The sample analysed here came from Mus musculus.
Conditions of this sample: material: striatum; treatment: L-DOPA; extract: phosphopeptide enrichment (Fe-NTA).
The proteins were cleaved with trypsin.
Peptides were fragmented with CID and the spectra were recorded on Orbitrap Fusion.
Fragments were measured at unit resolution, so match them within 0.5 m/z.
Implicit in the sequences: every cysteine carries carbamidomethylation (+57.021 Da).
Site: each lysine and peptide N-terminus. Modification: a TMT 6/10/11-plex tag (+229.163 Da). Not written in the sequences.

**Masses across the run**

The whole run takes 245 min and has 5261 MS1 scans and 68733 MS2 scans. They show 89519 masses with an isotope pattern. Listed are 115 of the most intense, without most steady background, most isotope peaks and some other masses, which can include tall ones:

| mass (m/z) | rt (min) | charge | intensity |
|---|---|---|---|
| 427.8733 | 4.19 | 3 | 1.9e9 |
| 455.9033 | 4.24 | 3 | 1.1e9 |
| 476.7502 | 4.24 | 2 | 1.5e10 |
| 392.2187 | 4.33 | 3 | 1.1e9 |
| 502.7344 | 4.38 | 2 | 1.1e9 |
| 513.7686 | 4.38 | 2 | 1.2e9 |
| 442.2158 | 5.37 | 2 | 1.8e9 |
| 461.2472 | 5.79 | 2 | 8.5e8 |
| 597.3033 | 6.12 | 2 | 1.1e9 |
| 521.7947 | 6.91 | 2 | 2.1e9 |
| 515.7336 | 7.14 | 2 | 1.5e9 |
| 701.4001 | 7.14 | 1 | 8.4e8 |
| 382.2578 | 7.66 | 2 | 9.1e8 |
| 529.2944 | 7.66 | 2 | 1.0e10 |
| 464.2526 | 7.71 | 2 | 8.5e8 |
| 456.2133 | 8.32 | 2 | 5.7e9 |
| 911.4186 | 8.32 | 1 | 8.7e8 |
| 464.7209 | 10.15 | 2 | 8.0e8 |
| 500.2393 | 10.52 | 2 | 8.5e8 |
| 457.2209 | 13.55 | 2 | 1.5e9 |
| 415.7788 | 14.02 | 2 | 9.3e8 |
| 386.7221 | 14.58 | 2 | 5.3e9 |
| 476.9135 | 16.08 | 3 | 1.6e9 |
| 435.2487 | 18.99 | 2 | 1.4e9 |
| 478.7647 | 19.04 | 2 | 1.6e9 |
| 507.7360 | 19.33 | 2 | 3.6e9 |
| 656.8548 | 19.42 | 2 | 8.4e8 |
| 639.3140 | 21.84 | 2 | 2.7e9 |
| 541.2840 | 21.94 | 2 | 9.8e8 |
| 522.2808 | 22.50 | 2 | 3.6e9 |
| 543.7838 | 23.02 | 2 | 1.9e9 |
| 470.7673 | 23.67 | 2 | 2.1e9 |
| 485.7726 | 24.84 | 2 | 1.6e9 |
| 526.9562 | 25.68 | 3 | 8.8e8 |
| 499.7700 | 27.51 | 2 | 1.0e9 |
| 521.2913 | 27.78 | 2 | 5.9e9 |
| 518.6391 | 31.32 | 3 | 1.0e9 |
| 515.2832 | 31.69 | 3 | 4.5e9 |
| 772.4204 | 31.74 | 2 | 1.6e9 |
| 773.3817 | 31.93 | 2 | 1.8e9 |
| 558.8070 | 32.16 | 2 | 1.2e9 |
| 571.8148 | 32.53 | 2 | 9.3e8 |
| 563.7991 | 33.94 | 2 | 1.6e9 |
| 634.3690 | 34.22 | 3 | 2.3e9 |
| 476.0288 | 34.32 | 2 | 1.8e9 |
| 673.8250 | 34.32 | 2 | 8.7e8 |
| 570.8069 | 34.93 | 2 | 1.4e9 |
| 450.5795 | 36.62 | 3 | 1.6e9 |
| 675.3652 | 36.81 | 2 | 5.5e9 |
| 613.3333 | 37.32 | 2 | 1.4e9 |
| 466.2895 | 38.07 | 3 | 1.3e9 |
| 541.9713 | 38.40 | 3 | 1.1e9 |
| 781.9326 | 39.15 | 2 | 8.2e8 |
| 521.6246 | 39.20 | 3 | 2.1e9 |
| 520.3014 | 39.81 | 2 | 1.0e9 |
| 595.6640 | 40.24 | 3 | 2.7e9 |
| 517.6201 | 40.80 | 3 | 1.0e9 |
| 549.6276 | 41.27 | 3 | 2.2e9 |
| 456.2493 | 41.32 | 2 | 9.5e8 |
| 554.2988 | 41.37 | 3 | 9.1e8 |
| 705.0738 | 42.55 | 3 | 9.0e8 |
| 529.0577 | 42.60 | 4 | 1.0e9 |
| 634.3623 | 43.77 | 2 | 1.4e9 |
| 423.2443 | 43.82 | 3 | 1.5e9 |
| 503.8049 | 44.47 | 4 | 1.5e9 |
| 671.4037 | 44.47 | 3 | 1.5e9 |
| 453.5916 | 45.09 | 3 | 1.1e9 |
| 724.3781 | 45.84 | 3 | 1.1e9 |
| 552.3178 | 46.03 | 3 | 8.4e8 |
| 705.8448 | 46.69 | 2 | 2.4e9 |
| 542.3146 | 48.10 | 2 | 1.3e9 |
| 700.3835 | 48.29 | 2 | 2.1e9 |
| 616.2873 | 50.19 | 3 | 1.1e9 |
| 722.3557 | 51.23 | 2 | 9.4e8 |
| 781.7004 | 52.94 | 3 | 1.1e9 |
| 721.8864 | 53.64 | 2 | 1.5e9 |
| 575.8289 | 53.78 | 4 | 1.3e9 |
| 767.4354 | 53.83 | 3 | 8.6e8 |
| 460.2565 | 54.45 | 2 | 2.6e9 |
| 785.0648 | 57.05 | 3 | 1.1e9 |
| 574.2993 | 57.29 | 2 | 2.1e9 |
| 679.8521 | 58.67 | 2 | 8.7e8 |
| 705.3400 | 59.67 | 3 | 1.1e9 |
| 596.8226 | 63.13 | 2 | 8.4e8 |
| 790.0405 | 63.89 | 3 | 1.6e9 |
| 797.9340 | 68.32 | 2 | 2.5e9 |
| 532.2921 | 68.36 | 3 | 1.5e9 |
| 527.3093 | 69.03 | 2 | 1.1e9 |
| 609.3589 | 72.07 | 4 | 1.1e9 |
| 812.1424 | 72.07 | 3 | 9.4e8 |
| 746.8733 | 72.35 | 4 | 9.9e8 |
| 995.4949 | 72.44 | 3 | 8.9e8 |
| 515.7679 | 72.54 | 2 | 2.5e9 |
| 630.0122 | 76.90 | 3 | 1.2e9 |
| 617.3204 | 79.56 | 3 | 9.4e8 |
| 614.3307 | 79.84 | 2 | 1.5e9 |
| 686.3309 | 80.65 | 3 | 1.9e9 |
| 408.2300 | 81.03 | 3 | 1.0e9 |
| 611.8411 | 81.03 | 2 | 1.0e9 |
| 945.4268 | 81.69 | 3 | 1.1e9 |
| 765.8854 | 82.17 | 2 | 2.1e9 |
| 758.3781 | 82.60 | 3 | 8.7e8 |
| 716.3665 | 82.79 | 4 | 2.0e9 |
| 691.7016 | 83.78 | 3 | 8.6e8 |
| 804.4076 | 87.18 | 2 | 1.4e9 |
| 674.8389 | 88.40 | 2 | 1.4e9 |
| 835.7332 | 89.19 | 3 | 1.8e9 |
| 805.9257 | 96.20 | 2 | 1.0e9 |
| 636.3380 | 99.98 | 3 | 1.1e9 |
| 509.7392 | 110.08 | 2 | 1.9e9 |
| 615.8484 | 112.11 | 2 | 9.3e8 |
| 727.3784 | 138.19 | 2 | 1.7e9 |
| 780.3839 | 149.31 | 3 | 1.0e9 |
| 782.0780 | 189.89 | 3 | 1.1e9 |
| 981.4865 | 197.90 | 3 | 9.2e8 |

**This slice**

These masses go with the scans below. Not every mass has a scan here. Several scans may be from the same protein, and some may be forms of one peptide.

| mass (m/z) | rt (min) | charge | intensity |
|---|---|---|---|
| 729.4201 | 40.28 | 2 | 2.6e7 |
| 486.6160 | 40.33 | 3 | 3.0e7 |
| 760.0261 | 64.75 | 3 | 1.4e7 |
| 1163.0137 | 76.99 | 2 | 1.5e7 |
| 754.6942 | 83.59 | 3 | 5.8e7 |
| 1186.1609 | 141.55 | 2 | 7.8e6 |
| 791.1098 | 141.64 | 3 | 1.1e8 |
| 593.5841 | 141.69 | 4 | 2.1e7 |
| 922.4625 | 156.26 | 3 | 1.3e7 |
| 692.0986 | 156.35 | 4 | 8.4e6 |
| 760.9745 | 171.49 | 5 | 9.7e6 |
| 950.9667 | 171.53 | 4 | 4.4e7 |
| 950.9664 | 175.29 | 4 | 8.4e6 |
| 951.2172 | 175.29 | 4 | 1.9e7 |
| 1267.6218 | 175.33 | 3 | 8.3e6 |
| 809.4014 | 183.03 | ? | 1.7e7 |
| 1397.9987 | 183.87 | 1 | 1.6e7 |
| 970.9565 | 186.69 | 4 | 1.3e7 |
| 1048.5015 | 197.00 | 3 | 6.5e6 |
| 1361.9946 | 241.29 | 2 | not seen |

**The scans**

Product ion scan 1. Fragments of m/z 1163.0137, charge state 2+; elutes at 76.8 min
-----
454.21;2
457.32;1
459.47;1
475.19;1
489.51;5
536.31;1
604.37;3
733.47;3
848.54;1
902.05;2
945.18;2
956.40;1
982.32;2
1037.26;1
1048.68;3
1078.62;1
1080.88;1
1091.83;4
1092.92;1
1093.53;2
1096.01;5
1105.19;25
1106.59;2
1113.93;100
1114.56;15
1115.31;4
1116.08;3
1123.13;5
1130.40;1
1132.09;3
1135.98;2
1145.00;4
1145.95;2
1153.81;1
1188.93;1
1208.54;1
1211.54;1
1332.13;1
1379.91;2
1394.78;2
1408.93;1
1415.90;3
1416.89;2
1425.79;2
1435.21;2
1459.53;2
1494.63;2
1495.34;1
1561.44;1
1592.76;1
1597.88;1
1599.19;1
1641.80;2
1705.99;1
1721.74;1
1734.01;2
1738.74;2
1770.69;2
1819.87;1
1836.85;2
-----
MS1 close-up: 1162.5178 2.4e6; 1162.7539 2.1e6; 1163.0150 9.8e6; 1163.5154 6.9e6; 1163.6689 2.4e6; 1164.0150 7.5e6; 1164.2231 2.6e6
Top hit: GS(ph)TESCNTTTEDEDLK [likely]; GST(ph)ESCNTTTEDEDLK [unlikely]; GSTES(ph)CNTTTEDEDLK [unlikely]
Protein: Calcium/calmodulin-dependent protein kinase type II subunit gamma (Camk2g, Q923T9)
Assignments (first sequence):
  457.32 b3-H3PO4
  489.51 y2
  604.37 y3
  733.47 y4
  1048.68 b8-H3PO4
  1113.93 p-H3PO4 2+
  1379.91 b11-H3PO4
  1459.53 b11-H2O
  1494.63 b12-H3PO4
  1738.74 b14-H3PO4

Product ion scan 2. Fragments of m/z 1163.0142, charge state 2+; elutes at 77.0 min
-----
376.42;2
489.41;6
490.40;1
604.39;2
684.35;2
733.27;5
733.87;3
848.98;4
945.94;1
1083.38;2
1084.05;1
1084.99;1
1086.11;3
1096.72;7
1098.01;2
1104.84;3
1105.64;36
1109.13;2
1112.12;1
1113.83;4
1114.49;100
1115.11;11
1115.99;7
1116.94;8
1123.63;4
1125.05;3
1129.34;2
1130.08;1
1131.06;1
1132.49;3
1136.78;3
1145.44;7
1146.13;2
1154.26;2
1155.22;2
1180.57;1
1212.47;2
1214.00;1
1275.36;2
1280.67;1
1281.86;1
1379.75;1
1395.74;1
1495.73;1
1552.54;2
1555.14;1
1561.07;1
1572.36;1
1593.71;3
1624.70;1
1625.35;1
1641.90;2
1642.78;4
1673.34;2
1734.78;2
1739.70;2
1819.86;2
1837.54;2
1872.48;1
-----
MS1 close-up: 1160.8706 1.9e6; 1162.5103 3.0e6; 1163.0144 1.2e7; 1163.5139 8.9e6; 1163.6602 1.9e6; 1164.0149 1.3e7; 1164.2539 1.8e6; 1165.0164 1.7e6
Top hit: GS(ph)TESCNTTTEDEDLK [possible]; GST(ph)ESCNTTTEDEDLK [unlikely]
Protein: Calcium/calmodulin-dependent protein kinase type II subunit gamma (Camk2g, Q923T9)
Assignments (first sequence):
  376.42 y1
  489.41 y2
  490.40 y2 13C
  684.35 b4
  733.27 y4
  1114.49 p-H3PO4 2+
  1379.75 b11-H3PO4

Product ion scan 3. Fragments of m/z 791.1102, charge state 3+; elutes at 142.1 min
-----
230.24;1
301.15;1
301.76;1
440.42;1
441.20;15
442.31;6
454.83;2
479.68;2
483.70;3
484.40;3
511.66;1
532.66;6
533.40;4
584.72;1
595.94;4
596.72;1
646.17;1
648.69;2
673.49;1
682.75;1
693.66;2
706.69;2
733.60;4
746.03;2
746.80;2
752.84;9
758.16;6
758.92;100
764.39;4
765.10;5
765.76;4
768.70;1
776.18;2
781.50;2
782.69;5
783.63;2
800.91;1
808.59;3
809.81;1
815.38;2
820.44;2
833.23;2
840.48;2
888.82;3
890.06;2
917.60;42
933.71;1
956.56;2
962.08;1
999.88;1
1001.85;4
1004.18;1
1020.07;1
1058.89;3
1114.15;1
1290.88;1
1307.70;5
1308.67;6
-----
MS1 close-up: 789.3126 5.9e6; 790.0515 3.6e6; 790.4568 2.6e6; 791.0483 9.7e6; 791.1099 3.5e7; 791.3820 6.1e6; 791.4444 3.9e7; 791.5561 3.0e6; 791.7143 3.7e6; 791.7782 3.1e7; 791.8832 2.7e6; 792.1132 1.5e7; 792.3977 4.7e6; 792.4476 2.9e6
Top hit: AAS(ph)PAKPSSLDLVPNLPR [probable]
Protein: Synaptopodin (Synpo, Q8CC35)
Assignments:
  441.20 b3-H3PO4
  442.31 b3-H3PO4 13C
  483.70 b6-H3PO4 2+
  733.60 b11-H3PO4 2+
  758.92 p-H3PO4 3+
  782.69 b11 2+
  808.59 y7
  833.23 y13 2+
  888.82 b13 2+
  1001.85 b16-H3PO4 2+
  1307.70 y12

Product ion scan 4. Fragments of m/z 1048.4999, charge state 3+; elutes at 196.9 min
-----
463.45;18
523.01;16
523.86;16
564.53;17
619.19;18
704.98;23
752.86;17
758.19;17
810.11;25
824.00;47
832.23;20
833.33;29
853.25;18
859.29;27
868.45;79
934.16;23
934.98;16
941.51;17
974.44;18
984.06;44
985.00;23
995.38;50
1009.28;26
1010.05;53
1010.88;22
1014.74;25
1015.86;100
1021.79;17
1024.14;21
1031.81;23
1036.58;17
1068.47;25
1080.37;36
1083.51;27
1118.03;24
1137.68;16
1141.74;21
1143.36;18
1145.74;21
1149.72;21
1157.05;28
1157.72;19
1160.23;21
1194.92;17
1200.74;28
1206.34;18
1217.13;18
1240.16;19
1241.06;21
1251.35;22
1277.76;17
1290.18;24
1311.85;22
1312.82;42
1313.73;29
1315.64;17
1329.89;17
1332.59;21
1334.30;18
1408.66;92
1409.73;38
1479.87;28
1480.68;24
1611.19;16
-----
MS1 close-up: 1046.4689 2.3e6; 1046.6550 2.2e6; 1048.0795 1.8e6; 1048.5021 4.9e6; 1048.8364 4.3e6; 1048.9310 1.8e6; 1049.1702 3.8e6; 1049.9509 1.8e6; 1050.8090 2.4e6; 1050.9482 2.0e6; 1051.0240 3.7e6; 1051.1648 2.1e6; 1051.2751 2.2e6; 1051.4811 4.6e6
Top hit: RDSFIGTPY(ph)WMAPEVVMCETSK isolated at M+1 [possible]; RDSFIGT(ph)PYWMAPEVVMCETSK isolated at M+1 [unlikely]
Protein: STE20-like serine/threonine-protein kinase (Slk, O54988), if the peptide is right
Assignments (first sequence):
  463.45 y2
  564.53 y3
  704.98 y10 2+
  832.23 b11 2+
  853.25 y5
  1080.37 b16 2+
  1083.51 y7
  1145.74 b17 2+
  1290.18 b19 2+
  1408.66 y10
  1409.73 y10 13C
  1479.87 y11
  1480.68 y11 13C

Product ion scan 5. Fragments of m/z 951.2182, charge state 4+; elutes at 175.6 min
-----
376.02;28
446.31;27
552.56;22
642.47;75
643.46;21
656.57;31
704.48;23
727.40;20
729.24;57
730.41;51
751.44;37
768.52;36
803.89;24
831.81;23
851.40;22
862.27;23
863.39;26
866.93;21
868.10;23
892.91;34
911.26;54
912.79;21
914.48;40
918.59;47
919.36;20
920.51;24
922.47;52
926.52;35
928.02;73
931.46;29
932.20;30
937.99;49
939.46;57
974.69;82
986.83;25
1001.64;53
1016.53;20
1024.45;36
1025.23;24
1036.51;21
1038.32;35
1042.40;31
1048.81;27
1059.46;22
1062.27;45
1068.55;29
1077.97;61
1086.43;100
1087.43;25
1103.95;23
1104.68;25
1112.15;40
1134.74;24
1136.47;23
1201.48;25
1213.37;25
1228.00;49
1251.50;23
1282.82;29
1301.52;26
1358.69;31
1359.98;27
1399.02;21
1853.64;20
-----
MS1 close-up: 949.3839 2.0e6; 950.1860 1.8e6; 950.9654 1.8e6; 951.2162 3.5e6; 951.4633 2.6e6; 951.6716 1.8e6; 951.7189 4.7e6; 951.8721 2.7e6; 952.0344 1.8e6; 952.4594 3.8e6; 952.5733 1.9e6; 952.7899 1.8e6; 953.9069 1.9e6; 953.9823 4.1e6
Top hit: SS(ph)PGLYTAPVQDSLQPTAVSPTYSSDISPVSPSR isolated at M+1 [likely]; SSPGLY(ph)TAPVQDSLQPTAVSPTYSSDISPVSPSR isolated at M+1 [unlikely]; S(ph)SPGLYTAPVQDSLQPTAVSPTYSSDISPVSPSR isolated at M+1 [unlikely]
Protein: Synaptopodin (Synpo, Q8CC35)
Assignments (first sequence):
  446.31 y4
  642.47 y6
  643.46 y6 13C
  729.24 y7
  751.44 b5
  914.48 b6
  926.52 p-H3PO4 4+
  974.69 y19 2+
  1038.32 y20 2+
  1062.27 b18 2+
  1068.55 b8-H2O
  1086.43 b8
  1087.43 b8 13C
  1282.82 b10

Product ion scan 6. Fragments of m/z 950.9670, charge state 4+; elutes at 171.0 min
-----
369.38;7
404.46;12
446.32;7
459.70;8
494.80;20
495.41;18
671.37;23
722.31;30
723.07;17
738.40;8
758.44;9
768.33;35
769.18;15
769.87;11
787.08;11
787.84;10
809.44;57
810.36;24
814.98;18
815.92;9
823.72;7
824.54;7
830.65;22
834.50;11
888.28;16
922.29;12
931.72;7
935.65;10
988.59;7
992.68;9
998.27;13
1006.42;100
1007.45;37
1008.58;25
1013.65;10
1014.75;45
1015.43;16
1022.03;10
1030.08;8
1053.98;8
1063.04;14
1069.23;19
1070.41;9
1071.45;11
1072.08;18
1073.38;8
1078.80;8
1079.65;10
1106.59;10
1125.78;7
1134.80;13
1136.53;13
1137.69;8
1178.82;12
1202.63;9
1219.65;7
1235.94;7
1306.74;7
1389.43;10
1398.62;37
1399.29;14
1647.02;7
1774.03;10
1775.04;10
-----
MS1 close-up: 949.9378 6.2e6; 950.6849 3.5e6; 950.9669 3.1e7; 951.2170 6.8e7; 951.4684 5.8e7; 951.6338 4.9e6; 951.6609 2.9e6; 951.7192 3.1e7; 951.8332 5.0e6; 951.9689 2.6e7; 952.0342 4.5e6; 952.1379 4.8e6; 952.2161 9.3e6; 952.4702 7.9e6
Top hit: SSPGLYTAPVQDSLQPTAVSPTYSSDISPVS(ph)PSR [likely]; SSPGLYTAPVQDSLQPTAVSPTYSSDISPVSPS(ph)R [unlikely]; SSPGLYTAPVQDSLQPTAVSPTYSSDIS(ph)PVSPSR [unlikely]
Protein: Synaptopodin (Synpo, Q8CC35)
Assignments (first sequence):
  671.37 b5
  722.31 y6
  787.08 y14 2+
  809.44 y7
  810.36 y7 13C
  823.72 b14 2+
  824.54 y8-H3PO4
  834.50 b6
  922.29 y8
  935.65 b7
  988.59 b8-H2O
  1006.42 b8
  1007.45 b8 13C
  1014.75 y19 2+
  1022.03 b18 2+
  1071.45 b19 2+
  1078.80 y20 2+
  1178.82 y22 2+
  1202.63 b10
  1235.94 y23 2+
  1398.62 y26 2+
  1774.03 b15
  1775.04 b15 13C

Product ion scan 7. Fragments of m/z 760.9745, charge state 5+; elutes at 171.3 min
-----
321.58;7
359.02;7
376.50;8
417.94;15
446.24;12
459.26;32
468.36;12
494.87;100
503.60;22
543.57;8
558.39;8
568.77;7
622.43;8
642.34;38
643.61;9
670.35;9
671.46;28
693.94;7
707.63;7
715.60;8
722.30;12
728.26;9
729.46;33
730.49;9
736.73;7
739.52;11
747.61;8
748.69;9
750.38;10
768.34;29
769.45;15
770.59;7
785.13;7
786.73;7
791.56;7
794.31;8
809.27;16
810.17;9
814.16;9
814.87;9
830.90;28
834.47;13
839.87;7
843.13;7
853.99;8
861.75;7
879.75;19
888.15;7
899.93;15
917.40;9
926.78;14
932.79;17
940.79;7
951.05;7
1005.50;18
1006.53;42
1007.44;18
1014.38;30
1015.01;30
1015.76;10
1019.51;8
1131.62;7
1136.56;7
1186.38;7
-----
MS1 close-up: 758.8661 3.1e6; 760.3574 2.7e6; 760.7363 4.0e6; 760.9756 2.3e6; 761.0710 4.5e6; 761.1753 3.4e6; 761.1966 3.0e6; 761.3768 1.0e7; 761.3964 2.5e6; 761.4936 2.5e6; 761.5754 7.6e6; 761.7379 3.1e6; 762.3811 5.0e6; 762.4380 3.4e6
Top hit: SSPGLYTAPVQDSLQPTAVSPTYSSDIS(ph)PVSPSR [unlikely]; SSPGLYTAPVQDSLQPTAVS(ph)PTYSSDISPVSPSR [unlikely]; SSPGLYTAPVQDSLQPTAVSPT(ph)YSSDISPVSPSR [unlikely]; SSPGLYTAPVQDSLQPTAVSPTY(ph)SSDISPVSPSR [unlikely]
Protein: Synaptopodin (Synpo, Q8CC35), if the peptide is right
Assignments (first sequence):
  321.58 y6 2+
  446.24 y4
  468.36 b7 2+
  558.39 b4
  642.34 y6
  671.46 b5
  809.27 y7
  810.17 y7 13C
  834.47 b6
  917.40 b7-H2O or y18-H3PO4 2+
  1005.50 y19-H2O 2+
  1006.53 b8
  1007.44 b8 13C
  1014.38 y19 2+
  1019.51 y9-H2O

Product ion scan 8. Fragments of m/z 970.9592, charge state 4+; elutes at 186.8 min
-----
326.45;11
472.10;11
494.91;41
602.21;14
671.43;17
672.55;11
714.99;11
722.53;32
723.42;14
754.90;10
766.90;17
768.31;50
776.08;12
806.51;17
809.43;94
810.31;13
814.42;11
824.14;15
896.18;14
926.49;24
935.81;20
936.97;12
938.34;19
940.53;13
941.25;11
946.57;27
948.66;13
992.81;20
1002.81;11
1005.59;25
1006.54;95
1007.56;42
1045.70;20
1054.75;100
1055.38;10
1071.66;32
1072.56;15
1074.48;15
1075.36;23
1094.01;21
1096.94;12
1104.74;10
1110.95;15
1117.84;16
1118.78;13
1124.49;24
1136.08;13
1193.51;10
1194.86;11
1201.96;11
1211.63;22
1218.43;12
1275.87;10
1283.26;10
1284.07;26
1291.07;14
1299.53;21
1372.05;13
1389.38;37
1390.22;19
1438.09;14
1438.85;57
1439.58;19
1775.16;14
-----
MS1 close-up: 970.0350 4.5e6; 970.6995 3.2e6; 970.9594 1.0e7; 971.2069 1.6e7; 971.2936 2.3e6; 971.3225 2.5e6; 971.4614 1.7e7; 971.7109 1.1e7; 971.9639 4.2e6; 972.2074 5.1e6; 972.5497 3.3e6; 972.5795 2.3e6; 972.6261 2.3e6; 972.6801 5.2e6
Top hit: SSPGLYTAPVQDSLQPTAVS(ph)PTYSSDISPVS(ph)PSR [possible]; SSPGLYTAPVQDSLQPTAVS(ph)PTYSSDISPVSPS(ph)R [unlikely]
Protein: Synaptopodin (Synpo, Q8CC35), if the peptide is right
Assignments (first sequence):
  671.43 b5
  722.53 y6
  723.42 y6 13C
  806.51 a6
  809.43 y7
  810.31 y7 13C
  1045.70 y19-H2O 2+
  1054.75 y19 2+
  1071.66 b19 2+
  1124.49 y10
  1193.51 y11-H2O
  1194.86 b21-H2O 2+
  1211.63 y11
  1218.43 y22 2+
  1389.38 y26-H3PO4 2+ or y25 2+
  1438.09 y26 2+

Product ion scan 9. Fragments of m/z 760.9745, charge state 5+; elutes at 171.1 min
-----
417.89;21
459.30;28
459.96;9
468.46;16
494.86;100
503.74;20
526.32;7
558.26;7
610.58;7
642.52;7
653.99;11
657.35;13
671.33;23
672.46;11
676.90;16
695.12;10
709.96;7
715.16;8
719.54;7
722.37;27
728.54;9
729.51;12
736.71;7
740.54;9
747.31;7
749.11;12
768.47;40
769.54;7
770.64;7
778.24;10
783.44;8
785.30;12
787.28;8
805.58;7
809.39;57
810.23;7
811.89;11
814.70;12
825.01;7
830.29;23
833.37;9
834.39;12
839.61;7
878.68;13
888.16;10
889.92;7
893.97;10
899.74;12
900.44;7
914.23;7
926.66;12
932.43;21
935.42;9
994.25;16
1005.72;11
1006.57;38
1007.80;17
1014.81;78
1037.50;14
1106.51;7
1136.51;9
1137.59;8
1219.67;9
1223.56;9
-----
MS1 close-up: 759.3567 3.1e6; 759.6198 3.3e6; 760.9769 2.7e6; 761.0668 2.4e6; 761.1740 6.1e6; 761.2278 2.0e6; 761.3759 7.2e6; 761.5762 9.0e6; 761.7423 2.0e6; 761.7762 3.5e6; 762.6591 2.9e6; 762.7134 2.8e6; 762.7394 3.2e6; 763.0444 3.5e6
Top hit: SSPGLYTAPVQDSLQPTAVSPTYSSDISPVS(ph)PSR [likely]; SSPGLYTAPVQDSLQPTAVSPTYSSDISPVSPS(ph)R [unlikely]
Protein: Synaptopodin (Synpo, Q8CC35)
Assignments (first sequence):
  526.32 y4
  558.26 b4
  671.33 b5
  672.46 b5 13C
  722.37 y6
  809.39 y7
  810.23 y7 13C
  834.39 b6
  935.42 b7
  1006.57 b8
  1014.81 y19 2+
  1037.50 y9
  1106.51 y10-H2O

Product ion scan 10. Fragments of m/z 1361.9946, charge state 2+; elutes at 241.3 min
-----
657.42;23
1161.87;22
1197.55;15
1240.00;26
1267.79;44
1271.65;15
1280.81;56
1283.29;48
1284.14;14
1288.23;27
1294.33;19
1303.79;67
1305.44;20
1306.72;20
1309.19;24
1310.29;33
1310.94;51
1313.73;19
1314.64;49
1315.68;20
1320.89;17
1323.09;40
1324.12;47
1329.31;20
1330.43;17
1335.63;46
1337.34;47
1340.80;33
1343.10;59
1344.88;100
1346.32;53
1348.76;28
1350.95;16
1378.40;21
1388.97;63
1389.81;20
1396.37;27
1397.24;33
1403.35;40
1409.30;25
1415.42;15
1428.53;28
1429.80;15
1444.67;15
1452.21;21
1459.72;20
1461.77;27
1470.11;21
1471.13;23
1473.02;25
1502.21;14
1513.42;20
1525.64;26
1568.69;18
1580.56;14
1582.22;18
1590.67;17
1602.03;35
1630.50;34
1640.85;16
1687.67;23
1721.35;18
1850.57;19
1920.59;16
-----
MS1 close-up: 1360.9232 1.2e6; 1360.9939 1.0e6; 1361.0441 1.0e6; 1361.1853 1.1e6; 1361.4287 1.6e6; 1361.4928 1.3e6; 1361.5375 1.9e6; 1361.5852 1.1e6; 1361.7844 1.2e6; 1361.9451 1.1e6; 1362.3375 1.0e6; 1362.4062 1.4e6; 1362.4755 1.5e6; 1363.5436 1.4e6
Top hit: unknown

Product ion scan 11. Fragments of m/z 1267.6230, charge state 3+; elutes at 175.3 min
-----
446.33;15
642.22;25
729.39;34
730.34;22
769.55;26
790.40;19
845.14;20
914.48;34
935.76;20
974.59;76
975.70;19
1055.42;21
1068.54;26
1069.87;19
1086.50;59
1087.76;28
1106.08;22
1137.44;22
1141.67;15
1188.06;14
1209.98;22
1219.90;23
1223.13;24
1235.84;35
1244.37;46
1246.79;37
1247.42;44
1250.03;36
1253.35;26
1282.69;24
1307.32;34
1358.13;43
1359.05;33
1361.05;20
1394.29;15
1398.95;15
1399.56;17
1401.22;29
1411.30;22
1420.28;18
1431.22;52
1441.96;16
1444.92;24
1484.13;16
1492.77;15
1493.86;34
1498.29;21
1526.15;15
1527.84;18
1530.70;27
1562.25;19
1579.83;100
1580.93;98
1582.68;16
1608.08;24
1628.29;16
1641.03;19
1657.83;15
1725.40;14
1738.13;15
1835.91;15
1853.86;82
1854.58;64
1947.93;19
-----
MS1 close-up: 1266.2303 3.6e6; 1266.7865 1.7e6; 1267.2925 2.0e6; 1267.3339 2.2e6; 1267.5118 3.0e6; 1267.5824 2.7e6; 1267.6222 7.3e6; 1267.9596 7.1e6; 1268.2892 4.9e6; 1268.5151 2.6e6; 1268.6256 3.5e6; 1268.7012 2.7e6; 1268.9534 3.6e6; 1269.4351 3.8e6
Top hit: SS(ph)PGLYTAPVQDSLQPTAVSPTYSSDISPVSPSR [likely]; S(ph)SPGLYTAPVQDSLQPTAVSPTYSSDISPVSPSR [unlikely]
Protein: Synaptopodin (Synpo, Q8CC35)
Assignments (first sequence):
  446.33 y4
  642.22 y6
  729.39 y7
  790.40 y15 2+
  914.48 b6
  974.59 y19 2+
  1068.54 b8-H2O
  1086.50 b8
  1106.08 b20-H3PO4 2+
  1282.69 b10
  1358.13 y26 2+
  1431.22 b26-H3PO4 2+
  1492.77 y14
  1526.15 y29 2+
  1527.84 b27-H2O 2+
  1579.83 y15
  1580.93 y15 13C
  1582.68 y30 2+
  1835.91 b15-H2O
  1853.86 b15
  1947.93 y19

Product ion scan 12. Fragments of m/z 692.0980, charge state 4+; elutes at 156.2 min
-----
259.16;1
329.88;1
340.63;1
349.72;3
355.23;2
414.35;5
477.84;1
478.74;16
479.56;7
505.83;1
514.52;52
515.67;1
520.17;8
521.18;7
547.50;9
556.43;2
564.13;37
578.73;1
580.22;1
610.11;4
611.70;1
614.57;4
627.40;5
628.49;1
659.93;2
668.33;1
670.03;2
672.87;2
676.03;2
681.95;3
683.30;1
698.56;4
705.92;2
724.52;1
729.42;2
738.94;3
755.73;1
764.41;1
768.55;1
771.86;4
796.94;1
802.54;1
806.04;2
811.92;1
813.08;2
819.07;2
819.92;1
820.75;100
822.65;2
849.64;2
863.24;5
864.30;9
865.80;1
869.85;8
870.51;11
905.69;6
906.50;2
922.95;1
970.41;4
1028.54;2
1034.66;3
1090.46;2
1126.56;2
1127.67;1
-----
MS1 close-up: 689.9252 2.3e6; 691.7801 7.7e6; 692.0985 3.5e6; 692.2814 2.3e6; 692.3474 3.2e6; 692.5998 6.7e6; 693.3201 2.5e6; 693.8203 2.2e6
Top hit: ASPAAAEEAVPEWASCLKS(ph)PR [probable]; ASPAAAEEAVPEWAS(ph)CLKSPR [unlikely]
Protein: Synaptopodin (Synpo, Q8CC35)
Assignments (first sequence):
  478.74 b8 2+
  547.50 y11 3+
  564.13 b10 2+
  627.40 b5
  628.49 b5 13C
  820.75 y11 2+
  822.65 y20 3+
  869.85 y12 2+
  905.69 y13 2+
  1034.66 y15 2+

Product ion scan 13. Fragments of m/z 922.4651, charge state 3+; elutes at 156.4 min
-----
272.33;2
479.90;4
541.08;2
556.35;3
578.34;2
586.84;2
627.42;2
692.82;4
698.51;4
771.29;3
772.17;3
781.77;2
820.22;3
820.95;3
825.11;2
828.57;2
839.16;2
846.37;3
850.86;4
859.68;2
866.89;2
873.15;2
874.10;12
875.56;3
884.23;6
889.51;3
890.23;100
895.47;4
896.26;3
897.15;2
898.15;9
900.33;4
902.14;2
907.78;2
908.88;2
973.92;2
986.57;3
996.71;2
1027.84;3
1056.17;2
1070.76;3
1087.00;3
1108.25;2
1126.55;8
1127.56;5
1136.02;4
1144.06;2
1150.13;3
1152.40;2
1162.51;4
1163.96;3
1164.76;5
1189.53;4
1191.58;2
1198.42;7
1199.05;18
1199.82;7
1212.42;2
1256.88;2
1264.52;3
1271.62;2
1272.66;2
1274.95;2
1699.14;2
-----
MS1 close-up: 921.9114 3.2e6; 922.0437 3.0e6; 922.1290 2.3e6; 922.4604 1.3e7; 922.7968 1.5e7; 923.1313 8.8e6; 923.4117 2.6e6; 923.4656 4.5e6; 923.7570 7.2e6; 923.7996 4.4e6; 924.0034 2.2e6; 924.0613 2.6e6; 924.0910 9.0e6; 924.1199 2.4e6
Top hit: ASPAAAEEAVPEWASCLKS(ph)PR [likely]; ASPAAAEEAVPEWAS(ph)CLKSPR [unlikely]
Protein: Synaptopodin (Synpo, Q8CC35)
Assignments (first sequence):
  272.33 y2
  556.35 b4
  627.42 b5
  772.17 y10 2+
  890.23 p-H3PO4 3+
  1126.55 b10
  1127.56 b10 13C
  1189.53 y19 2+
  1199.05 b19-H3PO4 2+

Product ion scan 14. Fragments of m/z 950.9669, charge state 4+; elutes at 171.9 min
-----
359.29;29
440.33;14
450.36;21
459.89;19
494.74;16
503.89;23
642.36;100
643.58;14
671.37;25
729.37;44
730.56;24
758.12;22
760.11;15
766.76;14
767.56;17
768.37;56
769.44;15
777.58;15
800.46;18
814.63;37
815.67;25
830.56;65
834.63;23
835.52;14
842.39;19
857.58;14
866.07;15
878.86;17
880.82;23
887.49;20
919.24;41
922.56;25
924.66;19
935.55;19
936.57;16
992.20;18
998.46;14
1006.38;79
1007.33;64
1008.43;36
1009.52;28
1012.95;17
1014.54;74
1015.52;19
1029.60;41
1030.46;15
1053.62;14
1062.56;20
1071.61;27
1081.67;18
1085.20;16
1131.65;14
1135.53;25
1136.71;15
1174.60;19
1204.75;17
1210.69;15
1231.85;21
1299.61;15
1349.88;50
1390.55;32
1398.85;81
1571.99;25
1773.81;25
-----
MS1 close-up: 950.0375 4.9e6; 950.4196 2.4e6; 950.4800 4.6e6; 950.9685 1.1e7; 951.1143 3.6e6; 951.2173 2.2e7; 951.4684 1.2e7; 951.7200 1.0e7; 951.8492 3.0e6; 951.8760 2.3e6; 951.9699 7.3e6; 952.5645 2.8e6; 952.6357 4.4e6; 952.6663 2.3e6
Top hit: SSPGLYTAPVQDSLQPTAVS(ph)PTYSSDISPVSPSR [possible]; SSPGLYTAPVQDSLQPTAVSPT(ph)YSSDISPVSPSR [unlikely]; SSPGLYTAPVQDSLQPTAVSPTY(ph)SSDISPVSPSR [unlikely]
Protein: Synaptopodin (Synpo, Q8CC35), if the peptide is right
Assignments (first sequence):
  359.29 y3
  503.89 b8 2+
  642.36 y6
  671.37 b5
  729.37 y7
  730.56 y7 13C
  830.56 y15 2+
  834.63 b6
  835.52 b6 13C
  842.39 y8
  935.55 b7
  1006.38 b8
  1007.33 b8 13C
  1014.54 y19 2+
  1029.60 y20-H3PO4 2+
  1062.56 b19-H2O 2+
  1071.61 b19 2+
  1131.65 y11
  1135.53 y21 2+
  1349.88 y25 2+
  1773.81 b15

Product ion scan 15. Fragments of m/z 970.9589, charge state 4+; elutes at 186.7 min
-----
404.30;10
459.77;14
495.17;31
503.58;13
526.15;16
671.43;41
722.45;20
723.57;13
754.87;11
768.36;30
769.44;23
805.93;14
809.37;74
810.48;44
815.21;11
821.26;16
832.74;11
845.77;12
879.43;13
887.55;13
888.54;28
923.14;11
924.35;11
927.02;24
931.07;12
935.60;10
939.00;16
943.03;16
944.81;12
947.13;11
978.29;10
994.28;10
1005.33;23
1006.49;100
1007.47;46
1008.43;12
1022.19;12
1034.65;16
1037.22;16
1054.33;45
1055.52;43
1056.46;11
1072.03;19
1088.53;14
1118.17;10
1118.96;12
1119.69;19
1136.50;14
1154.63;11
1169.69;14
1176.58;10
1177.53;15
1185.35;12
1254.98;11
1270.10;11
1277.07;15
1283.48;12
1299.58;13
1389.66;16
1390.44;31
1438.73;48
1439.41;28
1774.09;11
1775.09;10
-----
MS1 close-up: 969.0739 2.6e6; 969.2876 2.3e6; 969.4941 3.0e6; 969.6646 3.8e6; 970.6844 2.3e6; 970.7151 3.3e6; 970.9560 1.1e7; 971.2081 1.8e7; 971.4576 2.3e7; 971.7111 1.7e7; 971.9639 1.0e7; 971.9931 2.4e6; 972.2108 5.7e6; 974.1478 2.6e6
Top hit: SSPGLYTAPVQDSLQPTAVS(ph)PTYSSDISPVS(ph)PSR [possible]; SSPGLYTAPVQDSLQPTAVS(ph)PTYSSDISPVSPS(ph)R [unlikely]
Protein: Synaptopodin (Synpo, Q8CC35), if the peptide is right
Assignments (first sequence):
  404.30 b2
  526.15 y4
  671.43 b5
  722.45 y6
  809.37 y7
  810.48 y7 13C
  935.60 b7
  1006.49 b8
  1007.47 b8 13C
  1022.19 b18 2+
  1054.33 y19 2+
  1072.03 b19 2+
  1118.96 y20 2+
  1154.63 b21-H3PO4 2+
  1169.69 y22-H3PO4 2+
  1389.66 y25 2+

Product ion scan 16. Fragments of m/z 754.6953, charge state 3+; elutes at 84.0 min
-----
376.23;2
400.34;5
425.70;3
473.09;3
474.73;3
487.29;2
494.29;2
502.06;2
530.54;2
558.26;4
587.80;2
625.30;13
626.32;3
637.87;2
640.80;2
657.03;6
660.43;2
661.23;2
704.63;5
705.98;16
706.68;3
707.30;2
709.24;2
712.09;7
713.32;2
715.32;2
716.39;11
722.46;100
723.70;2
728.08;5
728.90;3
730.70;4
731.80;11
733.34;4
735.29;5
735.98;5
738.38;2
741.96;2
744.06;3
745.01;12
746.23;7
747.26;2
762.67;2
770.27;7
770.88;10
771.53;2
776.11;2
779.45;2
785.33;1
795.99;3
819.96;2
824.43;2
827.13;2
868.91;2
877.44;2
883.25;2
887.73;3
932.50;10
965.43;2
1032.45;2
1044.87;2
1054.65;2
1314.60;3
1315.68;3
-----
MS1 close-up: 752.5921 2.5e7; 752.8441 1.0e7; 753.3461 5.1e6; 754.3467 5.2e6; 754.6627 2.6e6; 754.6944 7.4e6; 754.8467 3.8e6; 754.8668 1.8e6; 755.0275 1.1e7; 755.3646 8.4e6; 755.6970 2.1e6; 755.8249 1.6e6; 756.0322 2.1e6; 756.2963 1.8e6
Top hit: AWAPPASSMADRS(ph)PQPQR [confident]
Protein: Synaptopodin (Synpo, Q8CC35)
Assignments:
  400.34 y3
  425.70 y7-H3PO4 2+
  558.26 b3
  625.30 y5
  626.32 y5 13C
  722.46 p-H3PO4 3+
  735.98 b12 2+
  770.88 b13-H3PO4 2+
  965.43 y8-H3PO4
  1314.60 b11

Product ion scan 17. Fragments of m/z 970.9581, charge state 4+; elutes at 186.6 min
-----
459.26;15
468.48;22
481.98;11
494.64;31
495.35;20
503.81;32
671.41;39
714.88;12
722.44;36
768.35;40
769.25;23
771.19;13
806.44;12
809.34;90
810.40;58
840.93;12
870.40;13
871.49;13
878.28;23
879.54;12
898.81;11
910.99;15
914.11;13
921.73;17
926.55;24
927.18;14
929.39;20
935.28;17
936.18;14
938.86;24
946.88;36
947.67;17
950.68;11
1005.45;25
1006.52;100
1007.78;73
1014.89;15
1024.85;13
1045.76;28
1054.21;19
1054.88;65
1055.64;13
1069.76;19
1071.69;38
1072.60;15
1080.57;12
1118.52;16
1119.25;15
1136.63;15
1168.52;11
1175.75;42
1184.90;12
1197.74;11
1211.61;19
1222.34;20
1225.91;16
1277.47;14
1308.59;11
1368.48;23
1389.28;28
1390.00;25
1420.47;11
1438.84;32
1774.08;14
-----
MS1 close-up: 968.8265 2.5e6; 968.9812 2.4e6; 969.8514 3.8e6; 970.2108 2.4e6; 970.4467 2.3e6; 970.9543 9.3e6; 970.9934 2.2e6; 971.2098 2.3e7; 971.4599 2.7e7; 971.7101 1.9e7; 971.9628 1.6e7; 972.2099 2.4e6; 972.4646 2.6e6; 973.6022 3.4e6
Top hit: SSPGLYTAPVQDSLQPTAVS(ph)PTYSSDISPVS(ph)PSR [possible]; SSPGLYTAPVQDSLQPTAVS(ph)PTYSSDISPVSPS(ph)R [unlikely]; SSPGLYTAPVQDSLQPTAVSPT(ph)YSSDISPVS(ph)PSR [unlikely]; SSPGLYTAPVQDSLQPTAVSPTY(ph)SSDISPVS(ph)PSR [unlikely]
Protein: Synaptopodin (Synpo, Q8CC35), if the peptide is right
Assignments (first sequence):
  503.81 b8 2+
  671.41 b5
  722.44 y6
  806.44 a6
  809.34 y7
  810.40 y7 13C
  870.40 y15 2+
  946.88 p-H3PO4 4+
  1006.52 b8
  1054.88 y19 2+
  1069.76 y20-H3PO4 2+
  1071.69 b19 2+
  1118.52 y20 2+
  1211.61 y11
  1390.00 y25 2+
  1774.08 b15 or y33-H2O 2+

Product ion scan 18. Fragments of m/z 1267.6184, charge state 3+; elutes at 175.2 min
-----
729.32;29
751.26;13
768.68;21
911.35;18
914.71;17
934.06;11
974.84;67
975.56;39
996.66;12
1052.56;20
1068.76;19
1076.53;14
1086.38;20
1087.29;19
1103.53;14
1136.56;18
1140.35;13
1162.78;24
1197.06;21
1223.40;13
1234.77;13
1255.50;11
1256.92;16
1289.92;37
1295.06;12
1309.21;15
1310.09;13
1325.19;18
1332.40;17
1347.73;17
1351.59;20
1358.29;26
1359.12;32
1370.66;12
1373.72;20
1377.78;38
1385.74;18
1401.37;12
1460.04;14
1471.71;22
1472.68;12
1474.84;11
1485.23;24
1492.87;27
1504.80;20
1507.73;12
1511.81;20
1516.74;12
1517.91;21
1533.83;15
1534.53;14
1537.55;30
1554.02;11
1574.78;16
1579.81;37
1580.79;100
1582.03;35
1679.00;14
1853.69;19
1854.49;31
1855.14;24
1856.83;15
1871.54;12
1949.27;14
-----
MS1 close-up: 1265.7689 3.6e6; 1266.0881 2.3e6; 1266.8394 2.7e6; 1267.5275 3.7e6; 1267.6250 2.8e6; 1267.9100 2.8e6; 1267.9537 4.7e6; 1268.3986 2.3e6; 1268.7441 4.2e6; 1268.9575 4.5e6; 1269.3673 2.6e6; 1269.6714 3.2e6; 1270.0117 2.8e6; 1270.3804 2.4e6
Top hit: SS(ph)PGLYTAPVQDSLQPTAVSPTYSSDISPVSPSR [likely]; S(ph)SPGLYTAPVQDSLQPTAVSPTYSSDISPVSPSR [unlikely]
Protein: Synaptopodin (Synpo, Q8CC35), if the peptide is right
Assignments (first sequence):
  729.32 y7
  751.26 b5
  974.84 y19 2+
  1358.29 y26 2+
  1373.72 b25-H3PO4 2+
  1492.87 y14
  1507.73 b12-H2O
  1579.81 y15
  1853.69 b15

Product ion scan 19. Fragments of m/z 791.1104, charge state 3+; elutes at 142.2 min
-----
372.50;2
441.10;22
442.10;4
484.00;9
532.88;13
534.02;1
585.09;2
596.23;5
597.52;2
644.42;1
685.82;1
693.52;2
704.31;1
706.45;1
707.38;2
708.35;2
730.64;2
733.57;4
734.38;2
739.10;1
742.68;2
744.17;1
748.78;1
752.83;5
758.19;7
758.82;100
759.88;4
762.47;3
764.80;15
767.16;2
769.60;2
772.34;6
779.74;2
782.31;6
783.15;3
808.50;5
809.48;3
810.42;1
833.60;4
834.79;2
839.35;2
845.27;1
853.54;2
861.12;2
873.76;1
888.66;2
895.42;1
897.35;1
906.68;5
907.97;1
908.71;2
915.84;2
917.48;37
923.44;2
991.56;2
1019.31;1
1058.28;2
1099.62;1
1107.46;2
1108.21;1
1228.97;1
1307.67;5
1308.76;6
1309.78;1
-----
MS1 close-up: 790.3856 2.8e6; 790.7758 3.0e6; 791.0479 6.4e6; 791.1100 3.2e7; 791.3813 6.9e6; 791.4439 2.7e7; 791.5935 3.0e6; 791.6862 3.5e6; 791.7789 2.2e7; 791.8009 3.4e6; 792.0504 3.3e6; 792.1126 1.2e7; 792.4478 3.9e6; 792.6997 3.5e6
The same precursor as scan 3 and at about the same time. Shared peaks include that scan's b11 2+, y7 and y12.
Top hit: AAS(ph)PAKPSSLDLVPNLPR [probable]
Protein: Synaptopodin (Synpo, Q8CC35)
Assignments:
  441.10 b3-H3PO4
  442.10 b3-H3PO4 13C
  484.00 b6-H3PO4 2+
  596.23 y5
  733.57 b11-H3PO4 2+
  758.82 p-H3PO4 3+
  782.31 b11 2+
  808.50 y7
  809.48 y7 13C
  917.48 y15 2+
  1307.67 y12

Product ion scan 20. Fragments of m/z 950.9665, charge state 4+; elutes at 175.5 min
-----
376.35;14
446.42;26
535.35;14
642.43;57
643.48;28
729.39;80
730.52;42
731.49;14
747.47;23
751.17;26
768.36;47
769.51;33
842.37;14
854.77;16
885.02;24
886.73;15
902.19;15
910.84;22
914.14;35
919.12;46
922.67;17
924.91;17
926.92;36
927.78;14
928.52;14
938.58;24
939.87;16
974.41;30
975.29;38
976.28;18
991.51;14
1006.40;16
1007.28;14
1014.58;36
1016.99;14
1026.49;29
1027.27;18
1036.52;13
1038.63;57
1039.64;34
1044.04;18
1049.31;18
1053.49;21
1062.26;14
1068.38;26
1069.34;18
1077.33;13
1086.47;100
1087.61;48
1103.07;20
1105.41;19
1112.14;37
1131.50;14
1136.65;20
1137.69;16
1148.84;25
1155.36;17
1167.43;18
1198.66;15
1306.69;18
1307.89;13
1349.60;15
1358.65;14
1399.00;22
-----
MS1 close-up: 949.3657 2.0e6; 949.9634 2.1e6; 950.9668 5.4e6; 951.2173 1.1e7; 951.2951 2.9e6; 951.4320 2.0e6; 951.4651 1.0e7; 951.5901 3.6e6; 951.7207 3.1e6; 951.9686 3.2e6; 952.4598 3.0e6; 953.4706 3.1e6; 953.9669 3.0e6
Top hit: SS(ph)PGLYTAPVQDSLQPTAVSPTYSSDISPVSPSR [possible]; SSPGLY(ph)TAPVQDSLQPTAVSPTYSSDISPVSPSR [unlikely]; S(ph)SPGLYTAPVQDSLQPTAVSPTYSSDISPVSPSR [unlikely]
Protein: Synaptopodin (Synpo, Q8CC35)
Assignments (first sequence):
  446.42 y4
  642.43 y6
  643.48 y6 13C
  729.39 y7
  730.52 y7 13C
  751.17 b5
  842.37 y8
  926.92 p-H3PO4 4+
  974.41 y19 2+
  1026.49 b17 2+ or y10-H2O
  1038.63 y20 2+
  1062.26 b18 2+
  1086.47 b8
  1087.61 b8 13C
  1131.50 y11
  1358.65 y26 2+

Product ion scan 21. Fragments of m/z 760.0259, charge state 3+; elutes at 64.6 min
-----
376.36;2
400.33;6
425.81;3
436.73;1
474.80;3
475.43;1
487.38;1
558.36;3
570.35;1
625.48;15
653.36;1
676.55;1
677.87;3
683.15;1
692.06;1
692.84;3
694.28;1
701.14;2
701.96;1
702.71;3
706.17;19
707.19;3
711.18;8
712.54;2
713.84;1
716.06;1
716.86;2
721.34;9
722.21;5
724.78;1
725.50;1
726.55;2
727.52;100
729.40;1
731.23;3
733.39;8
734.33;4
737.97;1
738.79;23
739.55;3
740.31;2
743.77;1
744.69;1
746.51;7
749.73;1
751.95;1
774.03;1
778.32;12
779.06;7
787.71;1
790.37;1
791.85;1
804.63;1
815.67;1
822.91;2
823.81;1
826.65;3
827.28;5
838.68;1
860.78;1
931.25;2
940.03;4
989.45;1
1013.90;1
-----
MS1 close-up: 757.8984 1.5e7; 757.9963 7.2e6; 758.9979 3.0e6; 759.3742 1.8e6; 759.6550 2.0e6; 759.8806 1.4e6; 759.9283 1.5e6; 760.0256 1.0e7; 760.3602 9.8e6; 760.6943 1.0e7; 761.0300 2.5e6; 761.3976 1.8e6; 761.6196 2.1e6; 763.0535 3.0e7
Relative to scan 16, this peptide measures about 15.99 Da heavier. Shared peaks include that scan's b3, y3 and y5.
Top hit: AWAPPASSM(ox)ADRS(ph)PQPQR [confident]
Protein: Synaptopodin (Synpo, Q8CC35)
Assignments:
  400.33 y3
  425.81 y7-H3PO4 2+
  474.80 y7 2+
  558.36 b3
  625.48 y5
  727.52 p-H3PO4 3+
  778.32 b13-H3PO4 2+

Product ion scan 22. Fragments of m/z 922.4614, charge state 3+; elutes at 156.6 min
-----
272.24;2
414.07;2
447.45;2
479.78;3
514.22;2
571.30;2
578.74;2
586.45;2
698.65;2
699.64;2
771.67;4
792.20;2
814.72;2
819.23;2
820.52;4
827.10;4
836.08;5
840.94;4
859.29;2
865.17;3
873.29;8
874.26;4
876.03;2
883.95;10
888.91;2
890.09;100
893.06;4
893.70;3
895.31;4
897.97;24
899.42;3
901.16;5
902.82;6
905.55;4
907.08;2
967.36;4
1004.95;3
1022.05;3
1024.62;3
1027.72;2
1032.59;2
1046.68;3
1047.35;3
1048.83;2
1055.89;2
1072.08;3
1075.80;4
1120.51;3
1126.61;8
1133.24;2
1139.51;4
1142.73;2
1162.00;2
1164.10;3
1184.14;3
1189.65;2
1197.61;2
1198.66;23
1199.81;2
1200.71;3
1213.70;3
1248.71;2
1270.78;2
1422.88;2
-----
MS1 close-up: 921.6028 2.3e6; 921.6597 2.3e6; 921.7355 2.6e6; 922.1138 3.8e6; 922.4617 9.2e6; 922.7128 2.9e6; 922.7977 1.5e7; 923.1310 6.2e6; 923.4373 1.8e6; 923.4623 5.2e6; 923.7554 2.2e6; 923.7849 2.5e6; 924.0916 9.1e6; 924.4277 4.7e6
Top hit: ASPAAAEEAVPEWASCLKS(ph)PR [probable]; ASPAAAEEAVPEWAS(ph)CLKSPR [unlikely]
Protein: Synaptopodin (Synpo, Q8CC35)
Assignments (first sequence):
  272.24 y2
  820.52 y11 2+
  890.09 p-H3PO4 3+
  905.55 y13 2+
  1027.72 b9
  1126.61 b10
  1139.51 y7-NH3
  1164.10 b18 2+
  1184.14 y20-H3PO4 2+
  1198.66 b19-H3PO4 2+

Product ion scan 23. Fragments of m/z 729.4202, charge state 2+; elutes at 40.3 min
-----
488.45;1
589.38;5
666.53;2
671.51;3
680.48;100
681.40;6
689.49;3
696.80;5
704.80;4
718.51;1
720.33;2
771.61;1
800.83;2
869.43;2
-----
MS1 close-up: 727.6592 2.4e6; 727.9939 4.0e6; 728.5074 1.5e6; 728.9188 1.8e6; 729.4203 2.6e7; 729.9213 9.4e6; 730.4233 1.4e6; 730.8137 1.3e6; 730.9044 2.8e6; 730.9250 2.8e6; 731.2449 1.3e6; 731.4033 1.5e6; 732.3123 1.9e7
Top hit: KS(ph)DGGVK [probable]
Protein: Calcium/calmodulin-dependent protein kinase type II subunit gamma (Camk2g, Q923T9)
Assignments:
  589.38 y4
  680.48 p-H3PO4 2+
  720.33 p-H2O 2+
  771.61 b3-H3PO4
  869.43 b3

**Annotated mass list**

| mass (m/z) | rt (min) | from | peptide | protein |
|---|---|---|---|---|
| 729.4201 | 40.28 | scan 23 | KS(ph)DGGVK | Camk2g |
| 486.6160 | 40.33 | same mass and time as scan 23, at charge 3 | KS(ph)DGGVK | Camk2g |
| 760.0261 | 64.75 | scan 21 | AWAPPASSM(ox)ADRS(ph)PQPQR | Synpo |
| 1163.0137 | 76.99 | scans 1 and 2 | GS(ph)TESCNTTTEDEDLK (site uncertain) | Camk2g |
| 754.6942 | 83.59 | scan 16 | AWAPPASSMADRS(ph)PQPQR | Synpo |
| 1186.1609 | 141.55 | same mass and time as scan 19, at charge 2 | AAS(ph)PAKPSSLDLVPNLPR | Synpo |
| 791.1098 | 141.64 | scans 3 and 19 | AAS(ph)PAKPSSLDLVPNLPR | Synpo |
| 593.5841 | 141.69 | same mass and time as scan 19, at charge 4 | AAS(ph)PAKPSSLDLVPNLPR | Synpo |
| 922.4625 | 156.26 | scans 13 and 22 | ASPAAAEEAVPEWASCLKS(ph)PR (site uncertain) | Synpo |
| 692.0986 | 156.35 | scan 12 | ASPAAAEEAVPEWASCLKS(ph)PR (site uncertain) | Synpo |
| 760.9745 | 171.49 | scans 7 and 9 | SSPGLYTAPVQDSLQPTAVSPTYSSDISPVS(ph)PSR (site uncertain) | Synpo |
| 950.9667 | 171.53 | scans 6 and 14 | SSPGLYTAPVQDSLQPTAVSPTYSSDISPVS(ph)PSR (site uncertain) | Synpo |
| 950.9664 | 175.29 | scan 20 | SS(ph)PGLYTAPVQDSLQPTAVSPTYSSDISPVSPSR (site uncertain) | Synpo |
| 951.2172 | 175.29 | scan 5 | SS(ph)PGLYTAPVQDSLQPTAVSPTYSSDISPVSPSR isolated at M+1 (site uncertain) | Synpo |
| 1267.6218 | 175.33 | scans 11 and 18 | SS(ph)PGLYTAPVQDSLQPTAVSPTYSSDISPVSPSR (site uncertain) | Synpo |
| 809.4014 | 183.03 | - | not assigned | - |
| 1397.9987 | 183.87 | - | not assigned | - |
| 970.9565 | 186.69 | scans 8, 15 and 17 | SSPGLYTAPVQDSLQPTAVS(ph)PTYSSDISPVS(ph)PSR (uncertain) | Synpo, if the peptide is right |
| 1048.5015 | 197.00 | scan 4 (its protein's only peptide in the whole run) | RDSFIGTPY(ph)WMAPEVVMCETSK isolated at M+1 (only a guess) | Slk, if the peptide is right (rests on one peptide) |
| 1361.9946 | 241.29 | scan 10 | not assigned | - |

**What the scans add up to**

- Scans 1, 2 and 23: 2 peptides of Calcium/calmodulin-dependent protein kinase type II subunit gamma (Camk2g, Q923T9). These scans cover residues 324-330 and 380-395 of its 529 residues.
- Scans 3, 5, 6, 9, 11, 12, 13, 16, 19, 20, 21 and 22: 4 peptides of Synaptopodin (Synpo, Q8CC35). These scans cover residues 500-517, 671-691, 831-848 and 863-896 of its 929 residues. Scans 7, 8, 14, 15, 17 and 18 may belong here too.